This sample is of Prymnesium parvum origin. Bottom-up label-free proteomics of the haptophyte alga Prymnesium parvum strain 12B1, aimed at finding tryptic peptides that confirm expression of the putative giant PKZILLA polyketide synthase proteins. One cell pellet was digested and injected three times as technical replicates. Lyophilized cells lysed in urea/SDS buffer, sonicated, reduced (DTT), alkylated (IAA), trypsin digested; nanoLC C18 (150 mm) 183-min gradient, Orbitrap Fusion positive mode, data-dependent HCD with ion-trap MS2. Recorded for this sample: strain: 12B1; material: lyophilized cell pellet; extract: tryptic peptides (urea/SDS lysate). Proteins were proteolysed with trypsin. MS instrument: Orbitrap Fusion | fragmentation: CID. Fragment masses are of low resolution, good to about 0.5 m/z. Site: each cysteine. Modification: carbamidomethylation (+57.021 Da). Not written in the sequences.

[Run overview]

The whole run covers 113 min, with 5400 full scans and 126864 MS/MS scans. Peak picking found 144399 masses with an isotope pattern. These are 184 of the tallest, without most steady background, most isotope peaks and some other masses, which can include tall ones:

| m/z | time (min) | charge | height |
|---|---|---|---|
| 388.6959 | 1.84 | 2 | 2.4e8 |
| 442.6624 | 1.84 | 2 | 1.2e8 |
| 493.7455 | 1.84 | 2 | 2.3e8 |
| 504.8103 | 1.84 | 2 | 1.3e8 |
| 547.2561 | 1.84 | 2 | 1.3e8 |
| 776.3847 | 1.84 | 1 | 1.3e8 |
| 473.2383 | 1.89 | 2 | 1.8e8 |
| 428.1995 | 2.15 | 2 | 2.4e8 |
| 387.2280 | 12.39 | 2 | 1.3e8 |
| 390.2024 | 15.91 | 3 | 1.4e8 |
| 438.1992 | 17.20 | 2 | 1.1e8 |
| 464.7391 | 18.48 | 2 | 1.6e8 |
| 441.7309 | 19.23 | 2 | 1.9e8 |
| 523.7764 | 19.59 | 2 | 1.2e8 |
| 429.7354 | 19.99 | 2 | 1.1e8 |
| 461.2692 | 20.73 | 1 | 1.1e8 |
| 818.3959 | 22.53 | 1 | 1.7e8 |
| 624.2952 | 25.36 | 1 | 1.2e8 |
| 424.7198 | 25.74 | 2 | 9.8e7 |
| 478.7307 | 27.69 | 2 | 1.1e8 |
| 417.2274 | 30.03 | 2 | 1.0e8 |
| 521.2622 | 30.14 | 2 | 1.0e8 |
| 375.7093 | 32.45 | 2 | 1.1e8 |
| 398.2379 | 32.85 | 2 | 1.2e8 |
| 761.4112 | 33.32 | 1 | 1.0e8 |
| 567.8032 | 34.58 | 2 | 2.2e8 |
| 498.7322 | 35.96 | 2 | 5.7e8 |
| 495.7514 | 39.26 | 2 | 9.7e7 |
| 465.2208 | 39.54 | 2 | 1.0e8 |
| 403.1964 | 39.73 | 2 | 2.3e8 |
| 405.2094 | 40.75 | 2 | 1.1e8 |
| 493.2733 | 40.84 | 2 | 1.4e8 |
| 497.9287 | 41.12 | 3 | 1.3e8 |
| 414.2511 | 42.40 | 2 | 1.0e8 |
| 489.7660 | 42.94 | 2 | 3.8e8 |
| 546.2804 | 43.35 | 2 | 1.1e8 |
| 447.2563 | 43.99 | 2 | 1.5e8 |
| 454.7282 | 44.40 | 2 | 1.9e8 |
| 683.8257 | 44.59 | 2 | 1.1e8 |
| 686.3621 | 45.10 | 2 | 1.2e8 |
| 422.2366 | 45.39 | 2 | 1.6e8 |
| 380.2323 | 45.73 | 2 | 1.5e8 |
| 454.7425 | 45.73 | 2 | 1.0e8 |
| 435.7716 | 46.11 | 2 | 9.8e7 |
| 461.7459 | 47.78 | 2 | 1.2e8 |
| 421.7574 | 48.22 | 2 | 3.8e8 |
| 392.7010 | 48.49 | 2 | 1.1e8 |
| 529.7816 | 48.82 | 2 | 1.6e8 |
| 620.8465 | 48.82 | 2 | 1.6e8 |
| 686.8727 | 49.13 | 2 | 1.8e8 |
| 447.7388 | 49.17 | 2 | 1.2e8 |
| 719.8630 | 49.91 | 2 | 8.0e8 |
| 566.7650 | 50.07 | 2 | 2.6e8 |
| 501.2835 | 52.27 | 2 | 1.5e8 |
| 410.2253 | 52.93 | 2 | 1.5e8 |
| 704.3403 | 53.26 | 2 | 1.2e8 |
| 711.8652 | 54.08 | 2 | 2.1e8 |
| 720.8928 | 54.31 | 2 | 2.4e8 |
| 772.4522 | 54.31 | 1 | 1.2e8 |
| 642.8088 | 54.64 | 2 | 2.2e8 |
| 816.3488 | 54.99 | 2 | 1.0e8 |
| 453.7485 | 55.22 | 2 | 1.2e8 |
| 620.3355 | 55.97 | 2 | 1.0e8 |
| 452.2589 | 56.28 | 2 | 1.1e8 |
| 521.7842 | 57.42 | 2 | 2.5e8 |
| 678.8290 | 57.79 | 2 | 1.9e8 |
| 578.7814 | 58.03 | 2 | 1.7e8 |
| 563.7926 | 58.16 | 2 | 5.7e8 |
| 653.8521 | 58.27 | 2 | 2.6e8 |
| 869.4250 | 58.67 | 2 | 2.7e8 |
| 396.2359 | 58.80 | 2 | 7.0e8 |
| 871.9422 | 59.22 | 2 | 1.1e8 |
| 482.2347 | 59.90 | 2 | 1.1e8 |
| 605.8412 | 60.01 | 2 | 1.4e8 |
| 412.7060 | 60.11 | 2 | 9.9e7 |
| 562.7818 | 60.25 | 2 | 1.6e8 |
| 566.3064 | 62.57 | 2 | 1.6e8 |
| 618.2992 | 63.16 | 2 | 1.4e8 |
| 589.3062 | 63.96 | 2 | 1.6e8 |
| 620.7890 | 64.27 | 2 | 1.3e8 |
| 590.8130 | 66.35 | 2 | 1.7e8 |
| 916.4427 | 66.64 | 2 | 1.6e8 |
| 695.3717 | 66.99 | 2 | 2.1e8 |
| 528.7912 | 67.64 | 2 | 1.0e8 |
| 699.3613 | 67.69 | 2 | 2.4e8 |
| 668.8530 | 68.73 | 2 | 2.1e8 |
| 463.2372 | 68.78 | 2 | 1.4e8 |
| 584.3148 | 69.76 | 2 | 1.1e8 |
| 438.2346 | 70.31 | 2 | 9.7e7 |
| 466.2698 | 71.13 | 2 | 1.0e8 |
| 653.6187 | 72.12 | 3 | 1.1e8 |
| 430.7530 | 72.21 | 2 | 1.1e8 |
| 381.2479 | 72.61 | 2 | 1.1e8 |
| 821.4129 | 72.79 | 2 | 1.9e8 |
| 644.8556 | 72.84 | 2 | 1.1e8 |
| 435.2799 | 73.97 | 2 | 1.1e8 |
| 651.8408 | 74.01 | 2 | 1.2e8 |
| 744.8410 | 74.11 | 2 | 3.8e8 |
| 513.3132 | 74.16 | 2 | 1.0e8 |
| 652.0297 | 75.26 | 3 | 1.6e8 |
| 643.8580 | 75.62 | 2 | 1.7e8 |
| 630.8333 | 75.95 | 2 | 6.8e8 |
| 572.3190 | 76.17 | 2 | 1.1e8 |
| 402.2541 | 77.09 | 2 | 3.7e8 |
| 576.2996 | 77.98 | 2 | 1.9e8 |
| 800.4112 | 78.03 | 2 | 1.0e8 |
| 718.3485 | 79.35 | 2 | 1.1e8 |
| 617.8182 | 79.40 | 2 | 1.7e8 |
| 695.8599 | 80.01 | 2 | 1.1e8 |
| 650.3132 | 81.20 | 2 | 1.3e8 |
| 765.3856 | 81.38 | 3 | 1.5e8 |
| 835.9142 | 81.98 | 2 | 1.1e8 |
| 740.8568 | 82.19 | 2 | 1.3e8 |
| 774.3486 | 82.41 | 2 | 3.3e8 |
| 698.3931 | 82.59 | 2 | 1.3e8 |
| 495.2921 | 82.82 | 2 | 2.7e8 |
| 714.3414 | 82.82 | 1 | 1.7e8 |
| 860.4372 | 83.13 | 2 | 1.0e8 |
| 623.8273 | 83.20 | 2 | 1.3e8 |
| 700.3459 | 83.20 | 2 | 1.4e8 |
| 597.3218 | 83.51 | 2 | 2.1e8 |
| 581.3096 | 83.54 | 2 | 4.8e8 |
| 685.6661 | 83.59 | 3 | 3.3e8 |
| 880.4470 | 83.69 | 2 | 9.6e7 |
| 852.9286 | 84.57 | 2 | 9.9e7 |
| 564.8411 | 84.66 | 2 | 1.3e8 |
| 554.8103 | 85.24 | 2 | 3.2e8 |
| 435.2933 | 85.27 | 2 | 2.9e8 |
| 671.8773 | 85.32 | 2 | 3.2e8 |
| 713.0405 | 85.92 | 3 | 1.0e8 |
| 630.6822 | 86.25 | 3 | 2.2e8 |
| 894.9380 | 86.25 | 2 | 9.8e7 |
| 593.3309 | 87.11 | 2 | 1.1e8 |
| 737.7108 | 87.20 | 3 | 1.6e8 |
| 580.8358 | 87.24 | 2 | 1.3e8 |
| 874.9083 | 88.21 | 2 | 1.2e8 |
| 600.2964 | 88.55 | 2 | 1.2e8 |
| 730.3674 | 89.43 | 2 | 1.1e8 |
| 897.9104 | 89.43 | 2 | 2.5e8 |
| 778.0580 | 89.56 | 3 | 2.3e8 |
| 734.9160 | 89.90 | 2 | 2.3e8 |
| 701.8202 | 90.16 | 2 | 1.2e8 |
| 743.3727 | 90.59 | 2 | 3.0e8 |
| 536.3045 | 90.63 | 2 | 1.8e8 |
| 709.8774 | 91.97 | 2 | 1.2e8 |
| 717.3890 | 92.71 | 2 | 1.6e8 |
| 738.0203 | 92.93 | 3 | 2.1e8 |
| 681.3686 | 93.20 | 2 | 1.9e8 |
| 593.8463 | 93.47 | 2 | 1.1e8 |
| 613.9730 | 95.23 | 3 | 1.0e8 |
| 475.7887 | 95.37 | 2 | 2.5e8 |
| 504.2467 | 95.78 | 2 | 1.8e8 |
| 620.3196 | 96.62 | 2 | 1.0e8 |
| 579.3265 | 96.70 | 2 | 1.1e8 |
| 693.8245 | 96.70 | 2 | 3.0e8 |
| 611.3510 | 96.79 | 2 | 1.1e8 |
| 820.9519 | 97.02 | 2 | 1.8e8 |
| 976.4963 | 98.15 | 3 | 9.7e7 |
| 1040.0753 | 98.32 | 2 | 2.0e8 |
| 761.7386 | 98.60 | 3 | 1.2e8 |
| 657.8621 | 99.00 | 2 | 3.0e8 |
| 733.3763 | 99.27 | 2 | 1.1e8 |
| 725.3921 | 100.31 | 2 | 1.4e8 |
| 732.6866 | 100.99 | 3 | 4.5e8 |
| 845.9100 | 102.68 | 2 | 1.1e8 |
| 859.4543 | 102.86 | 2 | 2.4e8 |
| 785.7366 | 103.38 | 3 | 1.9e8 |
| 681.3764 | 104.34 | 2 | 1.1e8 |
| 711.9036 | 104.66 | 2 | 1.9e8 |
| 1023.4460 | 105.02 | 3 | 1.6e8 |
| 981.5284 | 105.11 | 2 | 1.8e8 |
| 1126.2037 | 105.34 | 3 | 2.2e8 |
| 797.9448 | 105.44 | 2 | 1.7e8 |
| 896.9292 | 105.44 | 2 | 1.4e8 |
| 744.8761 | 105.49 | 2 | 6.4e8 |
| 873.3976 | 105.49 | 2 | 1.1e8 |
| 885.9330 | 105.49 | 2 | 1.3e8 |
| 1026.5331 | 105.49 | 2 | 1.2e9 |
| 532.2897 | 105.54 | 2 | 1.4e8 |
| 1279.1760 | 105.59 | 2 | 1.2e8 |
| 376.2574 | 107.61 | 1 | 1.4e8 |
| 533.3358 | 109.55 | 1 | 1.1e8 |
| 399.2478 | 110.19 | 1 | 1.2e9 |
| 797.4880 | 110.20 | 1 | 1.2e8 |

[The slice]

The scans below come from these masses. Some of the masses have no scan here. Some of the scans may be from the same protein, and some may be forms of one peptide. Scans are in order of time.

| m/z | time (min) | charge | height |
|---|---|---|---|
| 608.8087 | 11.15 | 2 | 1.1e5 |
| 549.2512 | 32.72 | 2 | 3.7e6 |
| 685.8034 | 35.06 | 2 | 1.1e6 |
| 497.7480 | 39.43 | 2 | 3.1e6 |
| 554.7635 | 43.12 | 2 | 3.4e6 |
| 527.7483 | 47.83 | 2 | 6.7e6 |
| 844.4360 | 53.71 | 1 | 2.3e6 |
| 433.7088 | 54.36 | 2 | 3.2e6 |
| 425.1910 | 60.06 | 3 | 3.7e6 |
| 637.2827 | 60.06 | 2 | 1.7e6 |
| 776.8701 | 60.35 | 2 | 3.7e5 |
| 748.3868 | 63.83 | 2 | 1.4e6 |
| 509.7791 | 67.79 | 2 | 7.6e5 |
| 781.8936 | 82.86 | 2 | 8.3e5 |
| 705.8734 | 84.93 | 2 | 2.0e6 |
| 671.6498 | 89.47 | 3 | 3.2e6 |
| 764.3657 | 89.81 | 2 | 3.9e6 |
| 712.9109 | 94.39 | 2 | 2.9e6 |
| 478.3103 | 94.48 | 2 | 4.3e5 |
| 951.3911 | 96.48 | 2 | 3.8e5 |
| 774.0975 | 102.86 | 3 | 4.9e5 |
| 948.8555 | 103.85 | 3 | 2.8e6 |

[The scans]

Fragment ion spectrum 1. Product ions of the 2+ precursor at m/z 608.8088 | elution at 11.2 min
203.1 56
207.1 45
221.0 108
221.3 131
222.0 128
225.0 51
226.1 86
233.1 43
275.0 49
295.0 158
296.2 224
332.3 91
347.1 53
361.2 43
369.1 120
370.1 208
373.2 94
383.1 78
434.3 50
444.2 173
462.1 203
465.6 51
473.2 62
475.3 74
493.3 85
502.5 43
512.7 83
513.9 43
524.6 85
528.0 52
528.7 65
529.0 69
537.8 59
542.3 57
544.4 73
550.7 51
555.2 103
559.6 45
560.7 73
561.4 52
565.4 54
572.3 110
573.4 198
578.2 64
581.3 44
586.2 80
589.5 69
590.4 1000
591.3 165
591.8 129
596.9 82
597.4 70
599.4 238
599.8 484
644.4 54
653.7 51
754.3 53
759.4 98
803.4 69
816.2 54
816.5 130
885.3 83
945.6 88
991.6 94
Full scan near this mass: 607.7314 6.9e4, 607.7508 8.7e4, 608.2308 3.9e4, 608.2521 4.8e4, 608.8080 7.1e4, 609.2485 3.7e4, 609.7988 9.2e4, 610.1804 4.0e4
Fragment annotation: [(599.8, "p-H2O²⁺"), (573.4, "y6"), (816.5, "y9"), (759.4, "y8"), (373.2, "a4"), (332.3, "y3"), (945.6, "y10"), (885.3, "b10"), (383.1, "b4-H2O"), (537.8, "y11²⁺"), (502.5, "y5")]
Candidates: {"AAEEGDAAAVGKK": 0.99}
From: 30S ribosomal protein S15 (AB1Y20_021735, A0AB34JME1)

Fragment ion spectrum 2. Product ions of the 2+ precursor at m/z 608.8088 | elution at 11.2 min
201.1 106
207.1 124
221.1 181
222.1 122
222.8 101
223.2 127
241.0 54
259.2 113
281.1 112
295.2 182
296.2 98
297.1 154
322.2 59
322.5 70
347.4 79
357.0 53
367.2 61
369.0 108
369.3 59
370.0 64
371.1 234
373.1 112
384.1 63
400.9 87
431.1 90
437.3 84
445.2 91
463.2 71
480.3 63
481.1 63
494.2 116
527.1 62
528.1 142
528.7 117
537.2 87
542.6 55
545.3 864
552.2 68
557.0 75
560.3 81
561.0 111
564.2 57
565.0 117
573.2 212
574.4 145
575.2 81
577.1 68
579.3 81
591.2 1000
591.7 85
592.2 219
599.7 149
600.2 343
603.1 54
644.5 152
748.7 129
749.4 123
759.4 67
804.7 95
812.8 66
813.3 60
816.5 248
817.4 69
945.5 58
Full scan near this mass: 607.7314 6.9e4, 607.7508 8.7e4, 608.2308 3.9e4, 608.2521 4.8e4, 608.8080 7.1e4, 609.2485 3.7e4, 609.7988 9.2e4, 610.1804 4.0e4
Same precursor as scan 1 and at about the same time. Recurring here: that scan's y8, y9 and y10.
Fragment annotation: [(600.2, "p-H2O²⁺"), (816.5, "y9"), (573.2, "b6"), (644.5, "y7"), (373.1, "a4"), (817.4, "y9 M+1"), (759.4, "y8"), (384.1, "b4-NH3"), (945.5, "y10")]
Candidates: {"AAEEGDAAAVGKK": 0.99}
From: 30S ribosomal protein S15 (AB1Y20_021735, A0AB34JME1)

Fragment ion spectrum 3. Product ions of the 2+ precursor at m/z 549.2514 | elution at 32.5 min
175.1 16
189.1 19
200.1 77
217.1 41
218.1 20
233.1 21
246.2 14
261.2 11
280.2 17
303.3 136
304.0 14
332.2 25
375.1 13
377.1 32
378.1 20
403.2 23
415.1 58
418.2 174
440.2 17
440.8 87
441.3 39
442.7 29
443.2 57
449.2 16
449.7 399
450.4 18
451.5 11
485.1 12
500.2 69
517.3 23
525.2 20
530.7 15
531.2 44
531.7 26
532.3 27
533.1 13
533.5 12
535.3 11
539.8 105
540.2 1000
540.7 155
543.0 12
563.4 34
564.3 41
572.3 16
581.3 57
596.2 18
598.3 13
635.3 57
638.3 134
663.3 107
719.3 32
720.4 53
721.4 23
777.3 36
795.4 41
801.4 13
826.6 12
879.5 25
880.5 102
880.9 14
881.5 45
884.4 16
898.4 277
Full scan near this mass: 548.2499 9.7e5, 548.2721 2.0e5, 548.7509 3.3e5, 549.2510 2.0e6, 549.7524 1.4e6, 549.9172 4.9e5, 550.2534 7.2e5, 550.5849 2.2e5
Fragment annotation: [(540.2, "p-H2O²⁺"), (449.7, "y7²⁺"), (898.4, "y7"), (418.2, "y3"), (303.3, "y2"), (638.3, "y5"), (663.3, "b6-NH3"), (880.5, "y7-H2O"), (440.8, "y7-H2O²⁺"), (200.1, "b2"), (500.2, "b5-NH3"), (443.2, "b4-NH3"), (581.3, "y4"), (564.3, "y4-NH3"), (795.4, "b7"), (777.3, "b7-H2O"), (563.4, "y4-H2O"), (517.3, "b5")]
Candidates: {"QAPYGYDQR": 0.99}
From: Inositol 2-dehydrogenase (AB1Y20_012288, A0AB34K2N9)

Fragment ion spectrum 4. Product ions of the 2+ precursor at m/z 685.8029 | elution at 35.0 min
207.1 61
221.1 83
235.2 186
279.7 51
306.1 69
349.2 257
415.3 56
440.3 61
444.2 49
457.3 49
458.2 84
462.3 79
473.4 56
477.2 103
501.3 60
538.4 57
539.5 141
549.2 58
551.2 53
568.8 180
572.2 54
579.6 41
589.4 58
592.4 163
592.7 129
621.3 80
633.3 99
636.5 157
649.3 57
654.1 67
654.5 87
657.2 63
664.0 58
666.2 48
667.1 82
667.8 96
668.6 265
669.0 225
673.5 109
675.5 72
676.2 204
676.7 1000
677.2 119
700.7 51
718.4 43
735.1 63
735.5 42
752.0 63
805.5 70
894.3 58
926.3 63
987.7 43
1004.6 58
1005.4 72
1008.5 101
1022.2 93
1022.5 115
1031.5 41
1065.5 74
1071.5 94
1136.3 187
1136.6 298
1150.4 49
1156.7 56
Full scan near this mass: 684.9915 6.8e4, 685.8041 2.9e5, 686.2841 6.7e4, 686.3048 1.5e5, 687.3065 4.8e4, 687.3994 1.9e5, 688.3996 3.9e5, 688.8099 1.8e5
Fragment annotation: [(676.7, "p-H2O²⁺"), (1136.6, "y11"), (349.2, "y3"), (235.2, "b2"), (568.8, "y11²⁺"), (636.5, "y6"), (1022.5, "b10"), (477.2, "b5"), (1008.5, "y9"), (221.1, "y2"), (462.3, "y4"), (1065.5, "y10"), (1005.4, "b10-NH3"), (805.5, "b8-NH3"), (306.1, "b3"), (207.1, "a2"), (549.2, "y5"), (1004.6, "b10-H2O"), (444.2, "y4-H2O"), (718.4, "b7-NH3"), (735.5, "b7")]
Candidates: {"YAAGNEESSLKDS": 0.99}
From: TLC domain-containing protein (AB1Y20_020269, A0AB34JUQ8)

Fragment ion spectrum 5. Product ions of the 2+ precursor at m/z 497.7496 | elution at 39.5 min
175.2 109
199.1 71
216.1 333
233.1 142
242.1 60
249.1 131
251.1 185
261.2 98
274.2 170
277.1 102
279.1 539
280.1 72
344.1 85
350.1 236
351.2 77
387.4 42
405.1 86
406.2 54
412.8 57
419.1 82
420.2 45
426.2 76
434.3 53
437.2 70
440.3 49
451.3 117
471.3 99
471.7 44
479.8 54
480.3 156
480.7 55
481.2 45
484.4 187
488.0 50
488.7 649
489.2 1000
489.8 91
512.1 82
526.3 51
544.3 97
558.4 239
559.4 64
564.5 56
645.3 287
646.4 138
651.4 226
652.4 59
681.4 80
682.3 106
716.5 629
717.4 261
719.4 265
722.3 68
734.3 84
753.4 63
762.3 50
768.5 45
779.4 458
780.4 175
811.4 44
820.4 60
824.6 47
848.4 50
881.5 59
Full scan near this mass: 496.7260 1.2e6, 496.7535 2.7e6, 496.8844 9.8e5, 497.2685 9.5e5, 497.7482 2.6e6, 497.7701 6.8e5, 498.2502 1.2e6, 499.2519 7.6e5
Fragment annotation: [(489.2, "p-H2O²⁺"), (716.5, "y7"), (279.1, "b2"), (645.3, "y6"), (717.4, "y7 M+1"), (558.4, "y5"), (350.1, "b3"), (484.4, "y4-NH3"), (251.1, "a2"), (274.2, "y2"), (646.4, "y6 M+1"), (175.2, "y1"), (261.2, "b2-H2O"), (351.2, "b3 M+1"), (437.2, "b4"), (559.4, "y5 M+1"), (820.4, "b8"), (387.4, "y3")]
Candidates: {"YDASGNLVR": 0.99}
From: Dihydrolipoamide acetyltransferase component of pyruvate dehydrogenase complex (AB1Y20_007588, A0AB34IVB1)

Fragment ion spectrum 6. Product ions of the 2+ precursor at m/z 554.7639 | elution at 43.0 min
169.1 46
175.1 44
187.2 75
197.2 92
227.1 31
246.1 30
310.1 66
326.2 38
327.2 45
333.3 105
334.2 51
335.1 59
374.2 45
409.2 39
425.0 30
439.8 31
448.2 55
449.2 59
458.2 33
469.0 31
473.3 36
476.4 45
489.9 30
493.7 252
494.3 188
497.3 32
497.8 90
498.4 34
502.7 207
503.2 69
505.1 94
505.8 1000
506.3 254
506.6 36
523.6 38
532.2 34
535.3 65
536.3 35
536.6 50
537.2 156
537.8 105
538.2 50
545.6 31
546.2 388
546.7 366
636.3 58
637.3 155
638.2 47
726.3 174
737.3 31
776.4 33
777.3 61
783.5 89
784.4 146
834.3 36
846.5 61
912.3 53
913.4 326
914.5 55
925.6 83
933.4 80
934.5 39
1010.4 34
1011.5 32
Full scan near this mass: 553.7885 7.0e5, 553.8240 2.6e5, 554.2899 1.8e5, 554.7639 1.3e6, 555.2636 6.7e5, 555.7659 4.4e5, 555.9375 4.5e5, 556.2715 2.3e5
Fragment annotation: [(546.2, "p-H2O²⁺"), (546.7, "p-NH3²⁺"), (333.3, "y3"), (505.1, "y9²⁺"), (197.2, "b2"), (783.5, "y7"), (535.3, "y5"), (636.3, "y6"), (169.1, "a2"), (175.1, "y1"), (326.2, "b3"), (473.3, "b4"), (776.4, "b7")]
Candidates: {"VPEFTSDASR": 0.99}
From: Inositol 2-dehydrogenase (AB1Y20_012288, A0AB34K2N9)

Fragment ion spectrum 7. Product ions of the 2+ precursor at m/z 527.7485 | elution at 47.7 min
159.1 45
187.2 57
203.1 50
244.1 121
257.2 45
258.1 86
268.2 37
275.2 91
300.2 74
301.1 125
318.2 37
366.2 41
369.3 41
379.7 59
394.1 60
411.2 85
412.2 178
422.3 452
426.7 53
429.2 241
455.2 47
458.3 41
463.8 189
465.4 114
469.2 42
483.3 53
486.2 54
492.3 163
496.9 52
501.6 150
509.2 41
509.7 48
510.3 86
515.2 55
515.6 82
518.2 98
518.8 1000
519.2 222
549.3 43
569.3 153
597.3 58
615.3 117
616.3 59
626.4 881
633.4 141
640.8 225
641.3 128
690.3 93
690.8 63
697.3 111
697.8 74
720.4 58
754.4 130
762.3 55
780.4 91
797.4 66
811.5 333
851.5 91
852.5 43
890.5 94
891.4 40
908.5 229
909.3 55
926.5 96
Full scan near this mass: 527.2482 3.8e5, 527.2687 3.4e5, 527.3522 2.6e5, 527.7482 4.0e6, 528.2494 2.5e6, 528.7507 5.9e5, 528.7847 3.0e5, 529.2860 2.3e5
Fragment annotation: [(518.8, "p-H2O²⁺"), (626.4, "y5"), (422.3, "y3"), (811.5, "y7"), (429.2, "b5"), (908.5, "b9"), (463.8, "y8²⁺"), (412.2, "b5-NH3"), (492.3, "y9²⁺"), (569.3, "y4"), (633.4, "b7"), (754.4, "y6"), (301.1, "b4"), (244.1, "b3"), (615.3, "b7-H2O"), (926.5, "y8"), (890.5, "b9-H2O"), (275.2, "y2"), (780.4, "b8"), (258.1, "y2-NH3"), (411.2, "b5-H2O"), (909.3, "b9 M+1"), (762.3, "b8-H2O"), (486.2, "b6"), (257.2, "y2-H2O"), (469.2, "b6-NH3"), (458.3, "a6")]
Candidates: {"AGDGQGFFQK": 0.99}
From: Inositol 2-dehydrogenase (AB1Y20_012288, A0AB34K2N9)

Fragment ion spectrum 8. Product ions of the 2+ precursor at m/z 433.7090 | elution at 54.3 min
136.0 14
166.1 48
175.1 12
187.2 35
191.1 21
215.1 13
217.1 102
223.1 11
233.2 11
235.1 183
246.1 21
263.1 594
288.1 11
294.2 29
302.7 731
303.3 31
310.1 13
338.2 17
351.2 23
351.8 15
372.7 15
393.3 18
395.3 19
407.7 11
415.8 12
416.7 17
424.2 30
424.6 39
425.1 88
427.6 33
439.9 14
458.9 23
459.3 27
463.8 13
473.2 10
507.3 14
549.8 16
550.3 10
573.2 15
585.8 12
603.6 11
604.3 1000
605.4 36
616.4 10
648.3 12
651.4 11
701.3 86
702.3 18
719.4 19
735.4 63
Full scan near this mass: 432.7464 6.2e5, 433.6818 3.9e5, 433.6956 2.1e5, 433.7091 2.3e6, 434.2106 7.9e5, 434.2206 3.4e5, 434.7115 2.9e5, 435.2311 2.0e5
Fragment annotation: [(604.3, "y5"), (302.7, "y5²⁺"), (263.1, "b2"), (235.1, "a2"), (701.3, "y6-H2O"), (424.6, "p-H2O²⁺"), (605.4, "y5 M+1"), (351.2, "y6-H2O²⁺")]
Candidates: {"FDPNFAR": 0.99}
From: Inositol 2-dehydrogenase (AB1Y20_012288, A0AB34K2N9)

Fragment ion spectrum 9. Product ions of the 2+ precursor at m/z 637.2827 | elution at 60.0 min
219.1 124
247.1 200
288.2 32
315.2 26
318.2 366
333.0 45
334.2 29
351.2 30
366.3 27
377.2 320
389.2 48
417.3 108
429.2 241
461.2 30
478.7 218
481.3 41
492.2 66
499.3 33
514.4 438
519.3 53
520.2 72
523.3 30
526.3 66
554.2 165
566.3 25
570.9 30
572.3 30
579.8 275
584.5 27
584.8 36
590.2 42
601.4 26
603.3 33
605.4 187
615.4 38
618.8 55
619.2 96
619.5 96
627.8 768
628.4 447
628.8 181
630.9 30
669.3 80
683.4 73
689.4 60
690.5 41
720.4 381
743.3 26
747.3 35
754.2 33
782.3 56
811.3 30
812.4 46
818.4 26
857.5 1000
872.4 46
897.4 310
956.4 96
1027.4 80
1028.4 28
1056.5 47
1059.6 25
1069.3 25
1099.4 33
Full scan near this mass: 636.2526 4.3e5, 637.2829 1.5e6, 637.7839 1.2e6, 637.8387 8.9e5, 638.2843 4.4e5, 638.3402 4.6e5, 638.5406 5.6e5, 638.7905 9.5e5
Fragment annotation: [(857.5, "y7"), (627.8, "p-H2O²⁺"), (514.4, "y9²⁺"), (720.4, "y6"), (318.2, "b3"), (377.2, "y3"), (897.4, "b8"), (579.8, "y10²⁺"), (429.2, "y7²⁺"), (478.7, "y8²⁺"), (247.1, "b2"), (605.4, "y5"), (554.2, "b5"), (219.1, "a2"), (417.3, "b4"), (956.4, "y8"), (669.3, "b6"), (1027.4, "y9"), (526.3, "a5"), (492.2, "y4"), (782.3, "b7"), (389.2, "a4"), (1099.4, "b10")]
Candidates: {"DMAVHDLDMAR": 0.99}
From: Inositol 2-dehydrogenase (AB1Y20_012288, A0AB34K2N9)

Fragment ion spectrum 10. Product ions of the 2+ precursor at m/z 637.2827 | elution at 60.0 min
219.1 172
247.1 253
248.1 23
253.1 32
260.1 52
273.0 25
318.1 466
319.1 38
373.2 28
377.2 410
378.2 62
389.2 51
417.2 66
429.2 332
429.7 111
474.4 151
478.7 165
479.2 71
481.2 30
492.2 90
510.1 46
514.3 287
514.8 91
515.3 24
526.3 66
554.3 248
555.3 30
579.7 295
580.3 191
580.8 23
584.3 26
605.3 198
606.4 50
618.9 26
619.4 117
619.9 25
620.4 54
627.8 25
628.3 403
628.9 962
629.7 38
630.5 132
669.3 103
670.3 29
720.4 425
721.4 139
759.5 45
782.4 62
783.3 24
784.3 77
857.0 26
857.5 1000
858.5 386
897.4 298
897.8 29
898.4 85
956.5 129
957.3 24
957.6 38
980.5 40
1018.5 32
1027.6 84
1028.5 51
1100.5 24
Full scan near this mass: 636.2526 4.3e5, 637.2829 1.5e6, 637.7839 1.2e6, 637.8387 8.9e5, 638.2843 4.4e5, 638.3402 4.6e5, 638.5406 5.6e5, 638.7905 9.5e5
Same precursor as scan 9 and at about the same time. Recurring here: that scan's y6, y7, y7²⁺, y8, y8²⁺, y9, y9²⁺ and y10²⁺.
Fragment annotation: [(857.5, "y7"), (318.1, "b3"), (720.4, "y6"), (377.2, "y3"), (628.3, "p-H2O²⁺"), (858.5, "y7 M+1"), (429.2, "y7²⁺"), (897.4, "b8"), (579.7, "y10²⁺"), (514.3, "y9²⁺"), (247.1, "b2"), (554.3, "b5"), (605.3, "y5"), (219.1, "a2"), (478.7, "y8²⁺"), (721.4, "y6 M+1"), (956.5, "y8"), (669.3, "b6"), (492.2, "y4"), (1027.6, "y9"), (526.3, "a5"), (417.2, "b4"), (782.4, "b7"), (378.2, "y3 M+1"), (389.2, "a4"), (606.4, "y5 M+1"), (555.3, "b5 M+1"), (670.3, "b6 M+1"), (783.3, "b7 M+1")]
Candidates: {"DMAVHDLDMAR": 0.99}
From: Inositol 2-dehydrogenase (AB1Y20_012288, A0AB34K2N9)

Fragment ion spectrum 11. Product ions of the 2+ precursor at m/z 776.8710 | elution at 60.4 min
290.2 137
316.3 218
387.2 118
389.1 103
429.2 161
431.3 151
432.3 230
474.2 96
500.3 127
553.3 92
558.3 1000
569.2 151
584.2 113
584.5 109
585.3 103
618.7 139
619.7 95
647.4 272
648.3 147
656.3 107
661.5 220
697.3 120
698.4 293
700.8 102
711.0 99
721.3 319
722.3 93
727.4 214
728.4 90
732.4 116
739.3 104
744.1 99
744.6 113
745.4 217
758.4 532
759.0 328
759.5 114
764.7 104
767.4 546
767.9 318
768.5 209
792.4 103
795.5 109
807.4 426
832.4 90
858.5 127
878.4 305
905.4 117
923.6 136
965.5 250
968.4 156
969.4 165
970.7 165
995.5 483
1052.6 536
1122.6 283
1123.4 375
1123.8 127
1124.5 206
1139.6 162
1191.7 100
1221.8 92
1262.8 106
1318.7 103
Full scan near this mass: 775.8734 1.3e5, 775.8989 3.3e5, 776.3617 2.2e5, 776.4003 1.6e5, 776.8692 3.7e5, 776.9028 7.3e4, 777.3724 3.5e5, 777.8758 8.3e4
Fragment annotation: [(767.4, "p-H2O²⁺"), (1052.6, "y10"), (807.4, "y7"), (1123.4, "y11"), (878.4, "y8"), (647.4, "y6"), (965.5, "y9"), (432.3, "y4"), (316.3, "b3"), (745.4, "b8"), (727.4, "b8-H2O"), (429.2, "b4"), (648.3, "y6 M+1"), (290.2, "y2"), (500.3, "b5"), (905.4, "b9"), (1191.7, "b12"), (711.0, "y14²⁺"), (728.4, "b8-H2O M+1")]
Candidates: {"MALLASSACSQAADR picked at isotope +1": 0.90}

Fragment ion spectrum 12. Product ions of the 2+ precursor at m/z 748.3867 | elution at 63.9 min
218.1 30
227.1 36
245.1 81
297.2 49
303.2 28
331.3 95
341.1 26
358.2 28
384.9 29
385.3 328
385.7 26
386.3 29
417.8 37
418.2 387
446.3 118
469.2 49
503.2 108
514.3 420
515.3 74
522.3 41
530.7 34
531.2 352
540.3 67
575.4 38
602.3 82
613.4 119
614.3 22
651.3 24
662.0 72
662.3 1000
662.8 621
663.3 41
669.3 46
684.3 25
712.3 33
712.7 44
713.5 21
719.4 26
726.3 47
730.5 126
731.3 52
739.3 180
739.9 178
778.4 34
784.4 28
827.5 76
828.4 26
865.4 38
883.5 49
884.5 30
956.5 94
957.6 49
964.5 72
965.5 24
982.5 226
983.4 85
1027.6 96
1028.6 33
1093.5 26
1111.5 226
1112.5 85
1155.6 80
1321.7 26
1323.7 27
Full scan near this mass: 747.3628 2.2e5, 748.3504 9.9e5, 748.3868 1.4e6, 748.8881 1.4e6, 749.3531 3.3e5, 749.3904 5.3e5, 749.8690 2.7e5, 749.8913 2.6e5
Fragment annotation: [(662.3, "y12²⁺"), (514.3, "y4"), (385.3, "y3"), (1111.5, "b11"), (982.5, "b10"), (739.3, "p-H2O²⁺"), (613.4, "y5"), (1027.6, "y9"), (956.5, "y8"), (983.4, "b10 M+1"), (1112.5, "b11 M+1"), (1155.6, "y10"), (827.5, "y7"), (515.3, "y4 M+1"), (964.5, "b10-H2O"), (540.3, "b6"), (883.5, "b9"), (469.2, "b5"), (957.6, "y8 M+1"), (669.3, "b7"), (522.3, "b6-H2O"), (865.4, "b9-H2O"), (712.3, "y6"), (1028.6, "y9 M+1"), (884.5, "b9 M+1"), (784.4, "b8"), (1323.7, "y12"), (828.4, "y7 M+1"), (1321.7, "b13"), (1093.5, "b11-H2O"), (341.1, "b4"), (651.3, "b7-H2O"), (614.3, "y5 M+1")]
Candidates: {"ATPAQAEDVVEPIR": 0.99}
From: Dihydrolipoamide acetyltransferase component of pyruvate dehydrogenase complex (AB1Y20_007588, A0AB34IVB1)

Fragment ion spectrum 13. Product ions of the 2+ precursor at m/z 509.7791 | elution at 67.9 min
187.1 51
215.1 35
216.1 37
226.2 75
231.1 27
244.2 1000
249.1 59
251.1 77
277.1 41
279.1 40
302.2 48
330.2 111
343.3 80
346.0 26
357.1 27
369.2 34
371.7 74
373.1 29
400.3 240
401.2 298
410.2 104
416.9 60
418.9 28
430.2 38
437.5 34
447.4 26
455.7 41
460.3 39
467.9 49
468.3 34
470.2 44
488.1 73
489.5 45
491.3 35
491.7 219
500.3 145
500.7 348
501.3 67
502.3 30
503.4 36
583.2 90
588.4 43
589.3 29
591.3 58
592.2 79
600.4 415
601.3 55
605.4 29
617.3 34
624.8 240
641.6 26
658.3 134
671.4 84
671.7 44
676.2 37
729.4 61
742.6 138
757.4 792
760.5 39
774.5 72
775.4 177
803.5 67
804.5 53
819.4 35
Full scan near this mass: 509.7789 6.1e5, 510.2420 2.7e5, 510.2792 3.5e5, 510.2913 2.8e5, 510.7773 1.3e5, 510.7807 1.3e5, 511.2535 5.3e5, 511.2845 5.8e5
Fragment annotation: [(244.2, "y2"), (757.4, "b8-H2O"), (600.4, "y6"), (500.7, "p-H2O²⁺"), (401.2, "b4-H2O"), (400.3, "y4"), (775.4, "b8"), (742.6, "y8"), (658.3, "b7-H2O"), (330.2, "b3-H2O"), (671.4, "y7"), (343.3, "y3"), (226.2, "y2-H2O"), (249.1, "a2"), (277.1, "b2")]
Candidates: {"EFAASLGVPK": 0.99}
From: Dihydrolipoamide acetyltransferase component of pyruvate dehydrogenase complex (AB1Y20_007588, A0AB34IVB1)

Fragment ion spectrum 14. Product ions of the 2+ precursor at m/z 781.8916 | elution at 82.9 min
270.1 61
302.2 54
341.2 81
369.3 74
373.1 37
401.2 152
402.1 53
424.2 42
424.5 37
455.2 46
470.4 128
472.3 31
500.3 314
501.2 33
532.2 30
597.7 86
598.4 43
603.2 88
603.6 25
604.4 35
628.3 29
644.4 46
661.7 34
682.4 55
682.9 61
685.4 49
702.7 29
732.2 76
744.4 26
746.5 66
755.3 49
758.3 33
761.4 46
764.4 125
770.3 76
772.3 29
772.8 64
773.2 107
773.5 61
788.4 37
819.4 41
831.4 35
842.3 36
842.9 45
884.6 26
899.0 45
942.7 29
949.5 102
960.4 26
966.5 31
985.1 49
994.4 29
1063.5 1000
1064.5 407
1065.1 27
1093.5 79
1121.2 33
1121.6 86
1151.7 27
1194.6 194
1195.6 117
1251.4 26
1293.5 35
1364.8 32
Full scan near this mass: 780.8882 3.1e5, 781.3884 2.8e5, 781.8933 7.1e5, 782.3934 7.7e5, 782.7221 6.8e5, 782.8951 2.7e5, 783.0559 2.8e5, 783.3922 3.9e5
Fragment annotation: [(1063.5, "y9"), (1064.5, "y9 M+1"), (500.3, "b5"), (1194.6, "y10"), (401.2, "y7-H2O²⁺"), (1195.6, "y10 M+1"), (773.2, "p-H2O²⁺"), (949.5, "y8-NH3"), (603.2, "y5"), (597.7, "y10²⁺"), (341.2, "a4"), (369.3, "b4"), (270.1, "b3"), (682.9, "y12²⁺"), (819.4, "y7"), (831.4, "b8"), (1293.5, "y11"), (501.2, "b5 M+1"), (1364.8, "y12"), (966.5, "y8"), (472.3, "a5"), (744.4, "b7"), (960.4, "b9")]
Candidates: {"VVAVMPFSEPTTER": 0.99}
From: SOUL heme-binding protein (AB1Y20_001072, A0AB34KAX1)

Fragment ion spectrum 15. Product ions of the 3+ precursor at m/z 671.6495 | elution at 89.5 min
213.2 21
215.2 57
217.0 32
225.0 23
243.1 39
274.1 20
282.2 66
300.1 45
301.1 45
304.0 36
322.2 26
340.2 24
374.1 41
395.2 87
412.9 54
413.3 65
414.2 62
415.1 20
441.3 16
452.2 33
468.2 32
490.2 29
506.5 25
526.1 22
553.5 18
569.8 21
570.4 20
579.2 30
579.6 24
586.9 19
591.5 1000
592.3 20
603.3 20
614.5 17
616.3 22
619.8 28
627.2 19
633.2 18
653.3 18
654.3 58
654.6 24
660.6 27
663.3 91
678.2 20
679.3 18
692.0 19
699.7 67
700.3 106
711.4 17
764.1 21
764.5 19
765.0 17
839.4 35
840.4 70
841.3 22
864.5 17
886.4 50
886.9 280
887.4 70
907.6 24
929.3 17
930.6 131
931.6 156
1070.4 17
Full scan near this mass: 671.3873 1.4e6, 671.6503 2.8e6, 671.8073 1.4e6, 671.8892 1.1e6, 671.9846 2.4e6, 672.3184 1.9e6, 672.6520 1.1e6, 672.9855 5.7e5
Fragment annotation: [(215.2, "a2"), (243.1, "b2"), (468.2, "y4"), (322.2, "b3-H2O"), (340.2, "b3"), (907.6, "b7"), (225.0, "b2-H2O"), (616.3, "b5")]
Candidates: {"ELPFECMQGDKPISFSK": 0.99}
From: Inositol 2-dehydrogenase (AB1Y20_012288, A0AB34K2N9)

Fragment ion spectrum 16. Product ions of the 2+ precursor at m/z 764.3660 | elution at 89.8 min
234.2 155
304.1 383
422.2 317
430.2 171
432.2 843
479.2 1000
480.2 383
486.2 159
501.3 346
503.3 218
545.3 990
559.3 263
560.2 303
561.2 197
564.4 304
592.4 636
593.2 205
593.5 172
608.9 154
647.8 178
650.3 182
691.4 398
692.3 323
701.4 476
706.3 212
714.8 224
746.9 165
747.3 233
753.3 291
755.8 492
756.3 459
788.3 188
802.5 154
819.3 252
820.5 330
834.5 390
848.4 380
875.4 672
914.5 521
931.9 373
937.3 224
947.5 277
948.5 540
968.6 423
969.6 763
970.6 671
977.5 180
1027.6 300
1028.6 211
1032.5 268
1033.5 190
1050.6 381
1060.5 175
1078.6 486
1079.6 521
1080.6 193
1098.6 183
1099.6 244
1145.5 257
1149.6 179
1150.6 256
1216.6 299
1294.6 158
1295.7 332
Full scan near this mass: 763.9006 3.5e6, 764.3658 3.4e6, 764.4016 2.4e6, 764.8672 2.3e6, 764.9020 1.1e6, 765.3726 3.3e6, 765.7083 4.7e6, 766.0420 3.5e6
Fragment annotation: [(479.2, "y5"), (432.2, "b5-H2O"), (592.4, "y6"), (1078.6, "y10"), (691.4, "y7"), (480.2, "y5 M+1"), (422.2, "y4"), (947.5, "y9"), (1032.5, "b10-NH3"), (1145.5, "b12-H2O"), (819.3, "y8 or b8-H2O"), (1033.5, "b10-NH3 M+1"), (1149.6, "y11"), (1060.5, "y10-H2O"), (1294.6, "b13"), (234.2, "y2"), (802.5, "y8-NH3")]
Candidates: {"FSGSAMQQVLGGMSK": 0.99}
From: Inositol 2-dehydrogenase (AB1Y20_012288, A0AB34K2N9)

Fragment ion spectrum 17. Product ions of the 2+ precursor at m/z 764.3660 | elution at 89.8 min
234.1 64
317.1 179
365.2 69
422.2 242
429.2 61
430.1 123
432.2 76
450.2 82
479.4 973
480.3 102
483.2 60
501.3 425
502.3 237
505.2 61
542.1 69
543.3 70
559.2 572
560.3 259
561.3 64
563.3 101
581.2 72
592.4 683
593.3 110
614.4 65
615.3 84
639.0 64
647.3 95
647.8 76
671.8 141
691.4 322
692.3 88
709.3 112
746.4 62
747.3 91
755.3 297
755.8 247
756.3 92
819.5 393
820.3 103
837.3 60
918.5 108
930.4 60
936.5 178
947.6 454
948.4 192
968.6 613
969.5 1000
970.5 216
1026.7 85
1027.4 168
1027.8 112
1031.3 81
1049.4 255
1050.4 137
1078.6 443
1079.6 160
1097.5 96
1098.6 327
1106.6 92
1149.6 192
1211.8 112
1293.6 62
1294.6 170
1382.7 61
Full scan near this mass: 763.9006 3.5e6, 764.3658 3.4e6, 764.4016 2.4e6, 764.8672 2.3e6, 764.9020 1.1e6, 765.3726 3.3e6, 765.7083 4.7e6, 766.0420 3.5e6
The same precursor as scan 16 and at about the same time. Shared peaks include that scan's y2, y4, y5, y6, y7, y9, y10 and y11.
Fragment annotation: [(479.4, "y5"), (592.4, "y6"), (947.6, "y9"), (1078.6, "y10"), (819.5, "y8"), (691.4, "y7"), (755.3, "p-H2O²⁺"), (1049.4, "b10"), (422.2, "y4"), (1149.6, "y11"), (948.4, "y9 M+1"), (936.5, "b9"), (1294.6, "b13"), (1079.6, "y10 M+1"), (1050.4, "b10 M+1"), (709.3, "b7"), (593.3, "y6 M+1"), (918.5, "b9-H2O"), (480.3, "y5 M+1"), (563.3, "b6-H2O"), (647.3, "y13²⁺"), (1106.6, "b11"), (450.2, "b5"), (432.2, "b5-H2O"), (581.2, "b6"), (365.2, "y3"), (234.1, "y2"), (1293.6, "y13"), (837.3, "b8"), (930.4, "y9-NH3")]
Candidates: {"FSGSAMQQVLGGMSK": 0.99}
From: Inositol 2-dehydrogenase (AB1Y20_012288, A0AB34K2N9)

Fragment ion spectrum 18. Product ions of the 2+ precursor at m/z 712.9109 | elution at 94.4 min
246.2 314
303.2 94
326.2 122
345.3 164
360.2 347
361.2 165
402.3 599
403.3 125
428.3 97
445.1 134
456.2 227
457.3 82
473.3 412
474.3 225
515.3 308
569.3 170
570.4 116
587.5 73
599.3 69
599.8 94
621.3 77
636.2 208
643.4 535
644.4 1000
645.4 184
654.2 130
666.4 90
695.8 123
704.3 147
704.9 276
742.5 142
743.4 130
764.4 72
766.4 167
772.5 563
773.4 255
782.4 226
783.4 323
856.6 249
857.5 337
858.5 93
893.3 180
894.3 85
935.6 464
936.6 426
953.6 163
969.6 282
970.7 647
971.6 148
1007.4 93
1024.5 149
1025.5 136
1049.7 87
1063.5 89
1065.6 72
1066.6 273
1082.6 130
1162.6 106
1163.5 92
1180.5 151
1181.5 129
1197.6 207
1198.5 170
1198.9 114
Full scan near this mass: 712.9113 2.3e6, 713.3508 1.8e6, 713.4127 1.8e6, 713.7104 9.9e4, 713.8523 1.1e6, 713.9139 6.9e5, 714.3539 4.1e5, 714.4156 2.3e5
Fragment annotation: [(643.4, "y7"), (935.6, "b10-NH3"), (473.3, "y5"), (360.2, "y4"), (969.6, "y10"), (856.6, "y9"), (456.2, "b5"), (782.4, "b8"), (569.3, "b6"), (742.5, "y8"), (428.3, "a5"), (303.2, "y3"), (666.4, "b7-NH3"), (457.3, "b5 M+1"), (621.3, "y13²⁺"), (1065.6, "b11"), (764.4, "b8-H2O")]
Candidates: {"LADGVLNVGIIGAGR": 0.99}
From: Inositol 2-dehydrogenase (AB1Y20_012288, A0AB34K2N9)

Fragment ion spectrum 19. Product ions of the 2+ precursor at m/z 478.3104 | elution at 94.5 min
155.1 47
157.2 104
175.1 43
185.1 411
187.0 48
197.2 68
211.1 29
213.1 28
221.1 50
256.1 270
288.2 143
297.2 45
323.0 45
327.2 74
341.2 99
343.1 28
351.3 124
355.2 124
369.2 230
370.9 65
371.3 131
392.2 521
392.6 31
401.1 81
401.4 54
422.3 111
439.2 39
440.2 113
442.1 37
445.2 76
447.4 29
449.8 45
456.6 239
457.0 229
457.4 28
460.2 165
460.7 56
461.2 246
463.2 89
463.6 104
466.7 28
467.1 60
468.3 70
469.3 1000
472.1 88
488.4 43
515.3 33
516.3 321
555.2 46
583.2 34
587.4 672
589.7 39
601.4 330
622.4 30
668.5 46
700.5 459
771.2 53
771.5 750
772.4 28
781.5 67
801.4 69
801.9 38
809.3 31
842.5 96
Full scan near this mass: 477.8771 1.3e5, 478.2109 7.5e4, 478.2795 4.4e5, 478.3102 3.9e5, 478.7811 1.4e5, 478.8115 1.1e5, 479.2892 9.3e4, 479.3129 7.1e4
Fragment annotation: [(469.3, "p-H2O²⁺"), (771.5, "y7"), (700.5, "y6"), (185.1, "b2"), (601.4, "y5"), (256.1, "b3"), (355.2, "b4 or y3-H2O"), (422.3, "y8²⁺"), (157.2, "a2"), (842.5, "y8"), (468.3, "b5"), (781.5, "a8"), (668.5, "a7"), (488.4, "y4"), (772.4, "y7 M+1")]
Candidates: {"IAAVIDLLK": 0.99}
From: SOUL heme-binding protein (AB1Y20_001072, A0AB34KAX1)

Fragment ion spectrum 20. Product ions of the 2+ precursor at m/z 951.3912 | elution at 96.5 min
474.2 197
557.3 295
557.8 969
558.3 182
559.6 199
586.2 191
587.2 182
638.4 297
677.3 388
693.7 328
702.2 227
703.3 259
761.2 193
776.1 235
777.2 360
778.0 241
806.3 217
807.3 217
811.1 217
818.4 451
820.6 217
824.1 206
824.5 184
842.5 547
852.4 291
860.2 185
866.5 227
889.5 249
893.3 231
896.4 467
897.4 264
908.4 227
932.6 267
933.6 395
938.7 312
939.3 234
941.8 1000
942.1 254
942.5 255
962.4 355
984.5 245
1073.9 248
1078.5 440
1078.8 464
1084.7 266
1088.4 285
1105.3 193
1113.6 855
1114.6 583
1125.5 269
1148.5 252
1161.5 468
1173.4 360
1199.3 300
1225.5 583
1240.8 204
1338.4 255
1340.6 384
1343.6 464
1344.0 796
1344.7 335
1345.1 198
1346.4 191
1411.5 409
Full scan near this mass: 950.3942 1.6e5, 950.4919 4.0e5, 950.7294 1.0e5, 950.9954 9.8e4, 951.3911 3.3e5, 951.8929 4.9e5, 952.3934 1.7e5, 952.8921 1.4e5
Fragment annotation: [(1225.5, "y9"), (842.5, "y14²⁺"), (818.4, "y6"), (1078.5, "y8"), (1411.5, "y11"), (677.3, "b7"), (1340.6, "y10"), (703.3, "y5"), (942.5, "p-H2O²⁺"), (806.3, "b8-H2O"), (474.2, "b5-NH3"), (1346.4, "b12")]
Candidates: {"AFTGNADM(ox)PYDFFM(ox)SR": 0.99}
From: Inositol 2-dehydrogenase (AB1Y20_012288, A0AB34K2N9)

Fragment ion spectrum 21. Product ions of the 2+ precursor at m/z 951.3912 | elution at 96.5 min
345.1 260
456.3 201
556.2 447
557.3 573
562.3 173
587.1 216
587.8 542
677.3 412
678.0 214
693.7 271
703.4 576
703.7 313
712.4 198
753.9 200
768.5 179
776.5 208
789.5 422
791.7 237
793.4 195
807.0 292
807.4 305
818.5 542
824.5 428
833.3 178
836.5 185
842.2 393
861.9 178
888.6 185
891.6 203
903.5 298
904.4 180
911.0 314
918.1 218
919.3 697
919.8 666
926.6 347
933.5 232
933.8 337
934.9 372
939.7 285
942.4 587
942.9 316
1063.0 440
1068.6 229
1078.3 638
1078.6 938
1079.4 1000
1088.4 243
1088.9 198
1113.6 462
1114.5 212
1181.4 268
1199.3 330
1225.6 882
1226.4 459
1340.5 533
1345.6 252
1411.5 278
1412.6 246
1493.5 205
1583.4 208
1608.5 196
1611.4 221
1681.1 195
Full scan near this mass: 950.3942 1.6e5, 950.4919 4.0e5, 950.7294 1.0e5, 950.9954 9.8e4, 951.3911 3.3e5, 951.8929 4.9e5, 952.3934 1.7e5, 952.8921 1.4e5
Same precursor as scan 20 and at about the same time. Shared peaks include scan 20's b7, y5, y6, y8, y9, y10, y11 and y14²⁺.
Fragment annotation: [(1078.6, "y8"), (1225.6, "y9"), (942.4, "p-H2O²⁺"), (703.4, "y5"), (818.5, "y6"), (1340.5, "y10"), (1226.4, "y9 M+1"), (556.2, "y4"), (824.5, "b8"), (677.3, "b7"), (842.2, "y14²⁺"), (1199.3, "b11"), (1411.5, "y11"), (1181.4, "b11-H2O"), (1412.6, "y11 M+1"), (1493.5, "b13"), (562.3, "b6")]
Candidates: {"AFTGNADM(ox)PYDFFM(ox)SR": 0.99}
From: Inositol 2-dehydrogenase (AB1Y20_012288, A0AB34K2N9)

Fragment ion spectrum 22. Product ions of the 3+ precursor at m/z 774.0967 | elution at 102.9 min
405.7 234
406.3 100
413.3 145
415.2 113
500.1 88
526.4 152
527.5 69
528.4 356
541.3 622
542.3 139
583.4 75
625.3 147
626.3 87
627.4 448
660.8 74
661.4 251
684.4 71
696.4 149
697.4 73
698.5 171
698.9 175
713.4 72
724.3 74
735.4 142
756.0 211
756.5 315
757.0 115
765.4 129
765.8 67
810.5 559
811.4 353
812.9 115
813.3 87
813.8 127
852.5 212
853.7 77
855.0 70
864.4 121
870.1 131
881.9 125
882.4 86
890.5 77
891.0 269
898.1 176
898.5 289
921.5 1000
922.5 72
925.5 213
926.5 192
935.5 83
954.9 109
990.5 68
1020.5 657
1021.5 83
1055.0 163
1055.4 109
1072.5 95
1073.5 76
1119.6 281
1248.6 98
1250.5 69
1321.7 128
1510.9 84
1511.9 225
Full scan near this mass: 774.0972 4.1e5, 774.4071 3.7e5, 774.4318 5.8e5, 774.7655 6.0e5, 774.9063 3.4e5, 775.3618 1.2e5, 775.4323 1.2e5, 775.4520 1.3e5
Fragment annotation: [(541.3, "y5"), (810.5, "y8"), (811.4, "y8 M+1"), (891.0, "b17²⁺"), (405.7, "y8²⁺"), (925.5, "y9"), (852.5, "b8"), (756.0, "b14²⁺"), (898.1, "y17²⁺"), (698.9, "b13²⁺"), (1055.0, "y20²⁺"), (526.4, "b5"), (696.4, "b7"), (625.3, "b12²⁺"), (413.3, "b4"), (542.3, "y5 M+1"), (812.9, "y15²⁺"), (954.9, "y18²⁺"), (1248.6, "b12"), (1072.5, "y10"), (1510.9, "b14"), (853.7, "b8 M+1"), (1073.5, "y10 M+1"), (583.4, "b6"), (697.4, "b7 M+1"), (713.4, "y7"), (855.0, "b16²⁺"), (527.5, "b5 M+1"), (990.5, "y19²⁺")]
Candidates: {"VIEALGIRPSVLFDPTAPPAEK": 0.99}
From: 30S ribosomal protein S15 (AB1Y20_021735, A0AB34JME1)

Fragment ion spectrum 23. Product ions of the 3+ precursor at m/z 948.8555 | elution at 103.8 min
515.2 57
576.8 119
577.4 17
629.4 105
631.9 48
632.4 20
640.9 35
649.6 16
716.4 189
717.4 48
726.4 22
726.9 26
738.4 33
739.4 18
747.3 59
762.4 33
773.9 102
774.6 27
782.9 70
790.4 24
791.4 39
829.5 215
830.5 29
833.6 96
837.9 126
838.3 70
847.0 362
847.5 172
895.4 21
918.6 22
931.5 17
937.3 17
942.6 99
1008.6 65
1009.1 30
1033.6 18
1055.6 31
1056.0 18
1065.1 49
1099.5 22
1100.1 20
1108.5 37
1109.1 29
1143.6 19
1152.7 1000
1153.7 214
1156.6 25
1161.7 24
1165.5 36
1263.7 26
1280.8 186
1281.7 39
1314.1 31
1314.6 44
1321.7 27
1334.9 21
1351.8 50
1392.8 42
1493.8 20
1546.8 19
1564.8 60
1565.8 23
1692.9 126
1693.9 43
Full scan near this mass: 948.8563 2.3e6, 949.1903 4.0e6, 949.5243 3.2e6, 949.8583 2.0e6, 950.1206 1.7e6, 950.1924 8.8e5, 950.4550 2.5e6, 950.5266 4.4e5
Fragment annotation: [(1152.7, "y11"), (847.0, "b16²⁺"), (829.5, "y8"), (1153.7, "y11 M+1"), (716.4, "y7"), (1280.8, "y12"), (837.9, "b16-H2O²⁺"), (1692.9, "b16"), (576.8, "y11²⁺"), (629.4, "y6"), (773.9, "b15-H2O²⁺"), (942.6, "y9"), (833.6, "b8"), (782.9, "b15²⁺"), (1008.6, "b19²⁺"), (1564.8, "b15"), (747.3, "b14²⁺"), (515.2, "y5"), (1351.8, "y13"), (1065.1, "b20²⁺"), (717.4, "y7 M+1"), (1693.9, "b16 M+1"), (1392.8, "b13"), (1281.7, "y12 M+1"), (1108.5, "b21²⁺"), (640.9, "y12²⁺"), (738.4, "b14-H2O²⁺"), (1055.6, "y10"), (830.5, "y8 M+1"), (1321.7, "b12"), (1263.7, "y12-NH3"), (726.9, "y14²⁺"), (1156.6, "b22-H2O²⁺"), (1161.7, "b11"), (1565.8, "b15 M+1"), (918.6, "a9"), (895.4, "b17²⁺"), (1493.8, "b14"), (1033.6, "b10")]
Candidates: {"IGLVHLEALSQCATAQPIIISNPTVAK": 0.99}
From: Inositol 2-dehydrogenase (AB1Y20_012288, A0AB34K2N9)

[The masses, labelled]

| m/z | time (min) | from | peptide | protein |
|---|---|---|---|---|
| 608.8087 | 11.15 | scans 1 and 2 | AAEEGDAAAVGKK | 30S ribosomal protein S15 (A0AB34JME1) |
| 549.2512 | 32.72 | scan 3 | QAPYGYDQR | Inositol 2-dehydrogenase (A0AB34K2N9) |
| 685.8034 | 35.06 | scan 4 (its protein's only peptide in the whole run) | YAAGNEESSLKDS | TLC domain-containing protein (A0AB34JUQ8) (rests on one peptide) |
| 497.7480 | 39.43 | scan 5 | YDASGNLVR | Dihydrolipoamide acetyltransferase component of pyruvate dehydrogenase complex (A0AB34IVB1) |
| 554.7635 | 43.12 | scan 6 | VPEFTSDASR | Inositol 2-dehydrogenase (A0AB34K2N9) |
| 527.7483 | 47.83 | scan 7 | AGDGQGFFQK | Inositol 2-dehydrogenase (A0AB34K2N9) |
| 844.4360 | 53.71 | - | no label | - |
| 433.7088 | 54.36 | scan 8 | FDPNFAR | Inositol 2-dehydrogenase (A0AB34K2N9) |
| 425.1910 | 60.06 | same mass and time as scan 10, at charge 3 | DMAVHDLDMAR | Inositol 2-dehydrogenase (A0AB34K2N9) |
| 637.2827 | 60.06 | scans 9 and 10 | DMAVHDLDMAR | Inositol 2-dehydrogenase (A0AB34K2N9) |
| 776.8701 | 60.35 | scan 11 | MALLASSACSQAADR picked at isotope +1 | - |
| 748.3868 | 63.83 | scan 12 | ATPAQAEDVVEPIR | Dihydrolipoamide acetyltransferase component of pyruvate dehydrogenase complex (A0AB34IVB1) |
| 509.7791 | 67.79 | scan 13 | EFAASLGVPK | Dihydrolipoamide acetyltransferase component of pyruvate dehydrogenase complex (A0AB34IVB1) |
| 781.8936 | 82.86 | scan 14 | VVAVMPFSEPTTER | SOUL heme-binding protein (A0AB34KAX1) |
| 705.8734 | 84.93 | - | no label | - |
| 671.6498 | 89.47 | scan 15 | ELPFECMQGDKPISFSK | Inositol 2-dehydrogenase (A0AB34K2N9) |
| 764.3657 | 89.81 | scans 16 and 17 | FSGSAMQQVLGGMSK | Inositol 2-dehydrogenase (A0AB34K2N9) |
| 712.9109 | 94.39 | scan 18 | LADGVLNVGIIGAGR | Inositol 2-dehydrogenase (A0AB34K2N9) |
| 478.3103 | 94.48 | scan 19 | IAAVIDLLK | SOUL heme-binding protein (A0AB34KAX1) |
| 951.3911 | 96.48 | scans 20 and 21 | AFTGNADM(ox)PYDFFM(ox)SR | Inositol 2-dehydrogenase (A0AB34K2N9) |
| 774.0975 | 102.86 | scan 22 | VIEALGIRPSVLFDPTAPPAEK | 30S ribosomal protein S15 (A0AB34JME1) |
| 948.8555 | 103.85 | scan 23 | IGLVHLEALSQCATAQPIIISNPTVAK | Inositol 2-dehydrogenase (A0AB34K2N9) |

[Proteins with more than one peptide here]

- Scans 1, 2 and 22: 2 peptides of 30S ribosomal protein S15 (AB1Y20_021735, A0AB34JME1). These scans cover residues 179-200 and 267-279 of its 288 residues.
- Scans 3, 6, 7, 8, 9, 10, 15, 16, 17, 18, 20, 21 and 23: 10 peptides of Inositol 2-dehydrogenase (AB1Y20_012288, A0AB34K2N9). These scans cover residues 74-115, 125-134, 202-208, 248-258, 311-319, 345-360, 411-442 and 453-462 of its 466 residues.
- Scans 5, 12 and 13: 3 peptides of Dihydrolipoamide acetyltransferase component of pyruvate dehydrogenase complex (AB1Y20_007588, A0AB34IVB1). These scans cover residues 326-339, 378-387 and 515-523 of its 564 residues.
- Scans 14 and 19: 2 peptides of SOUL heme-binding protein (AB1Y20_001072, A0AB34KAX1). These scans cover residues 192-200 and 335-348 of its 408 residues.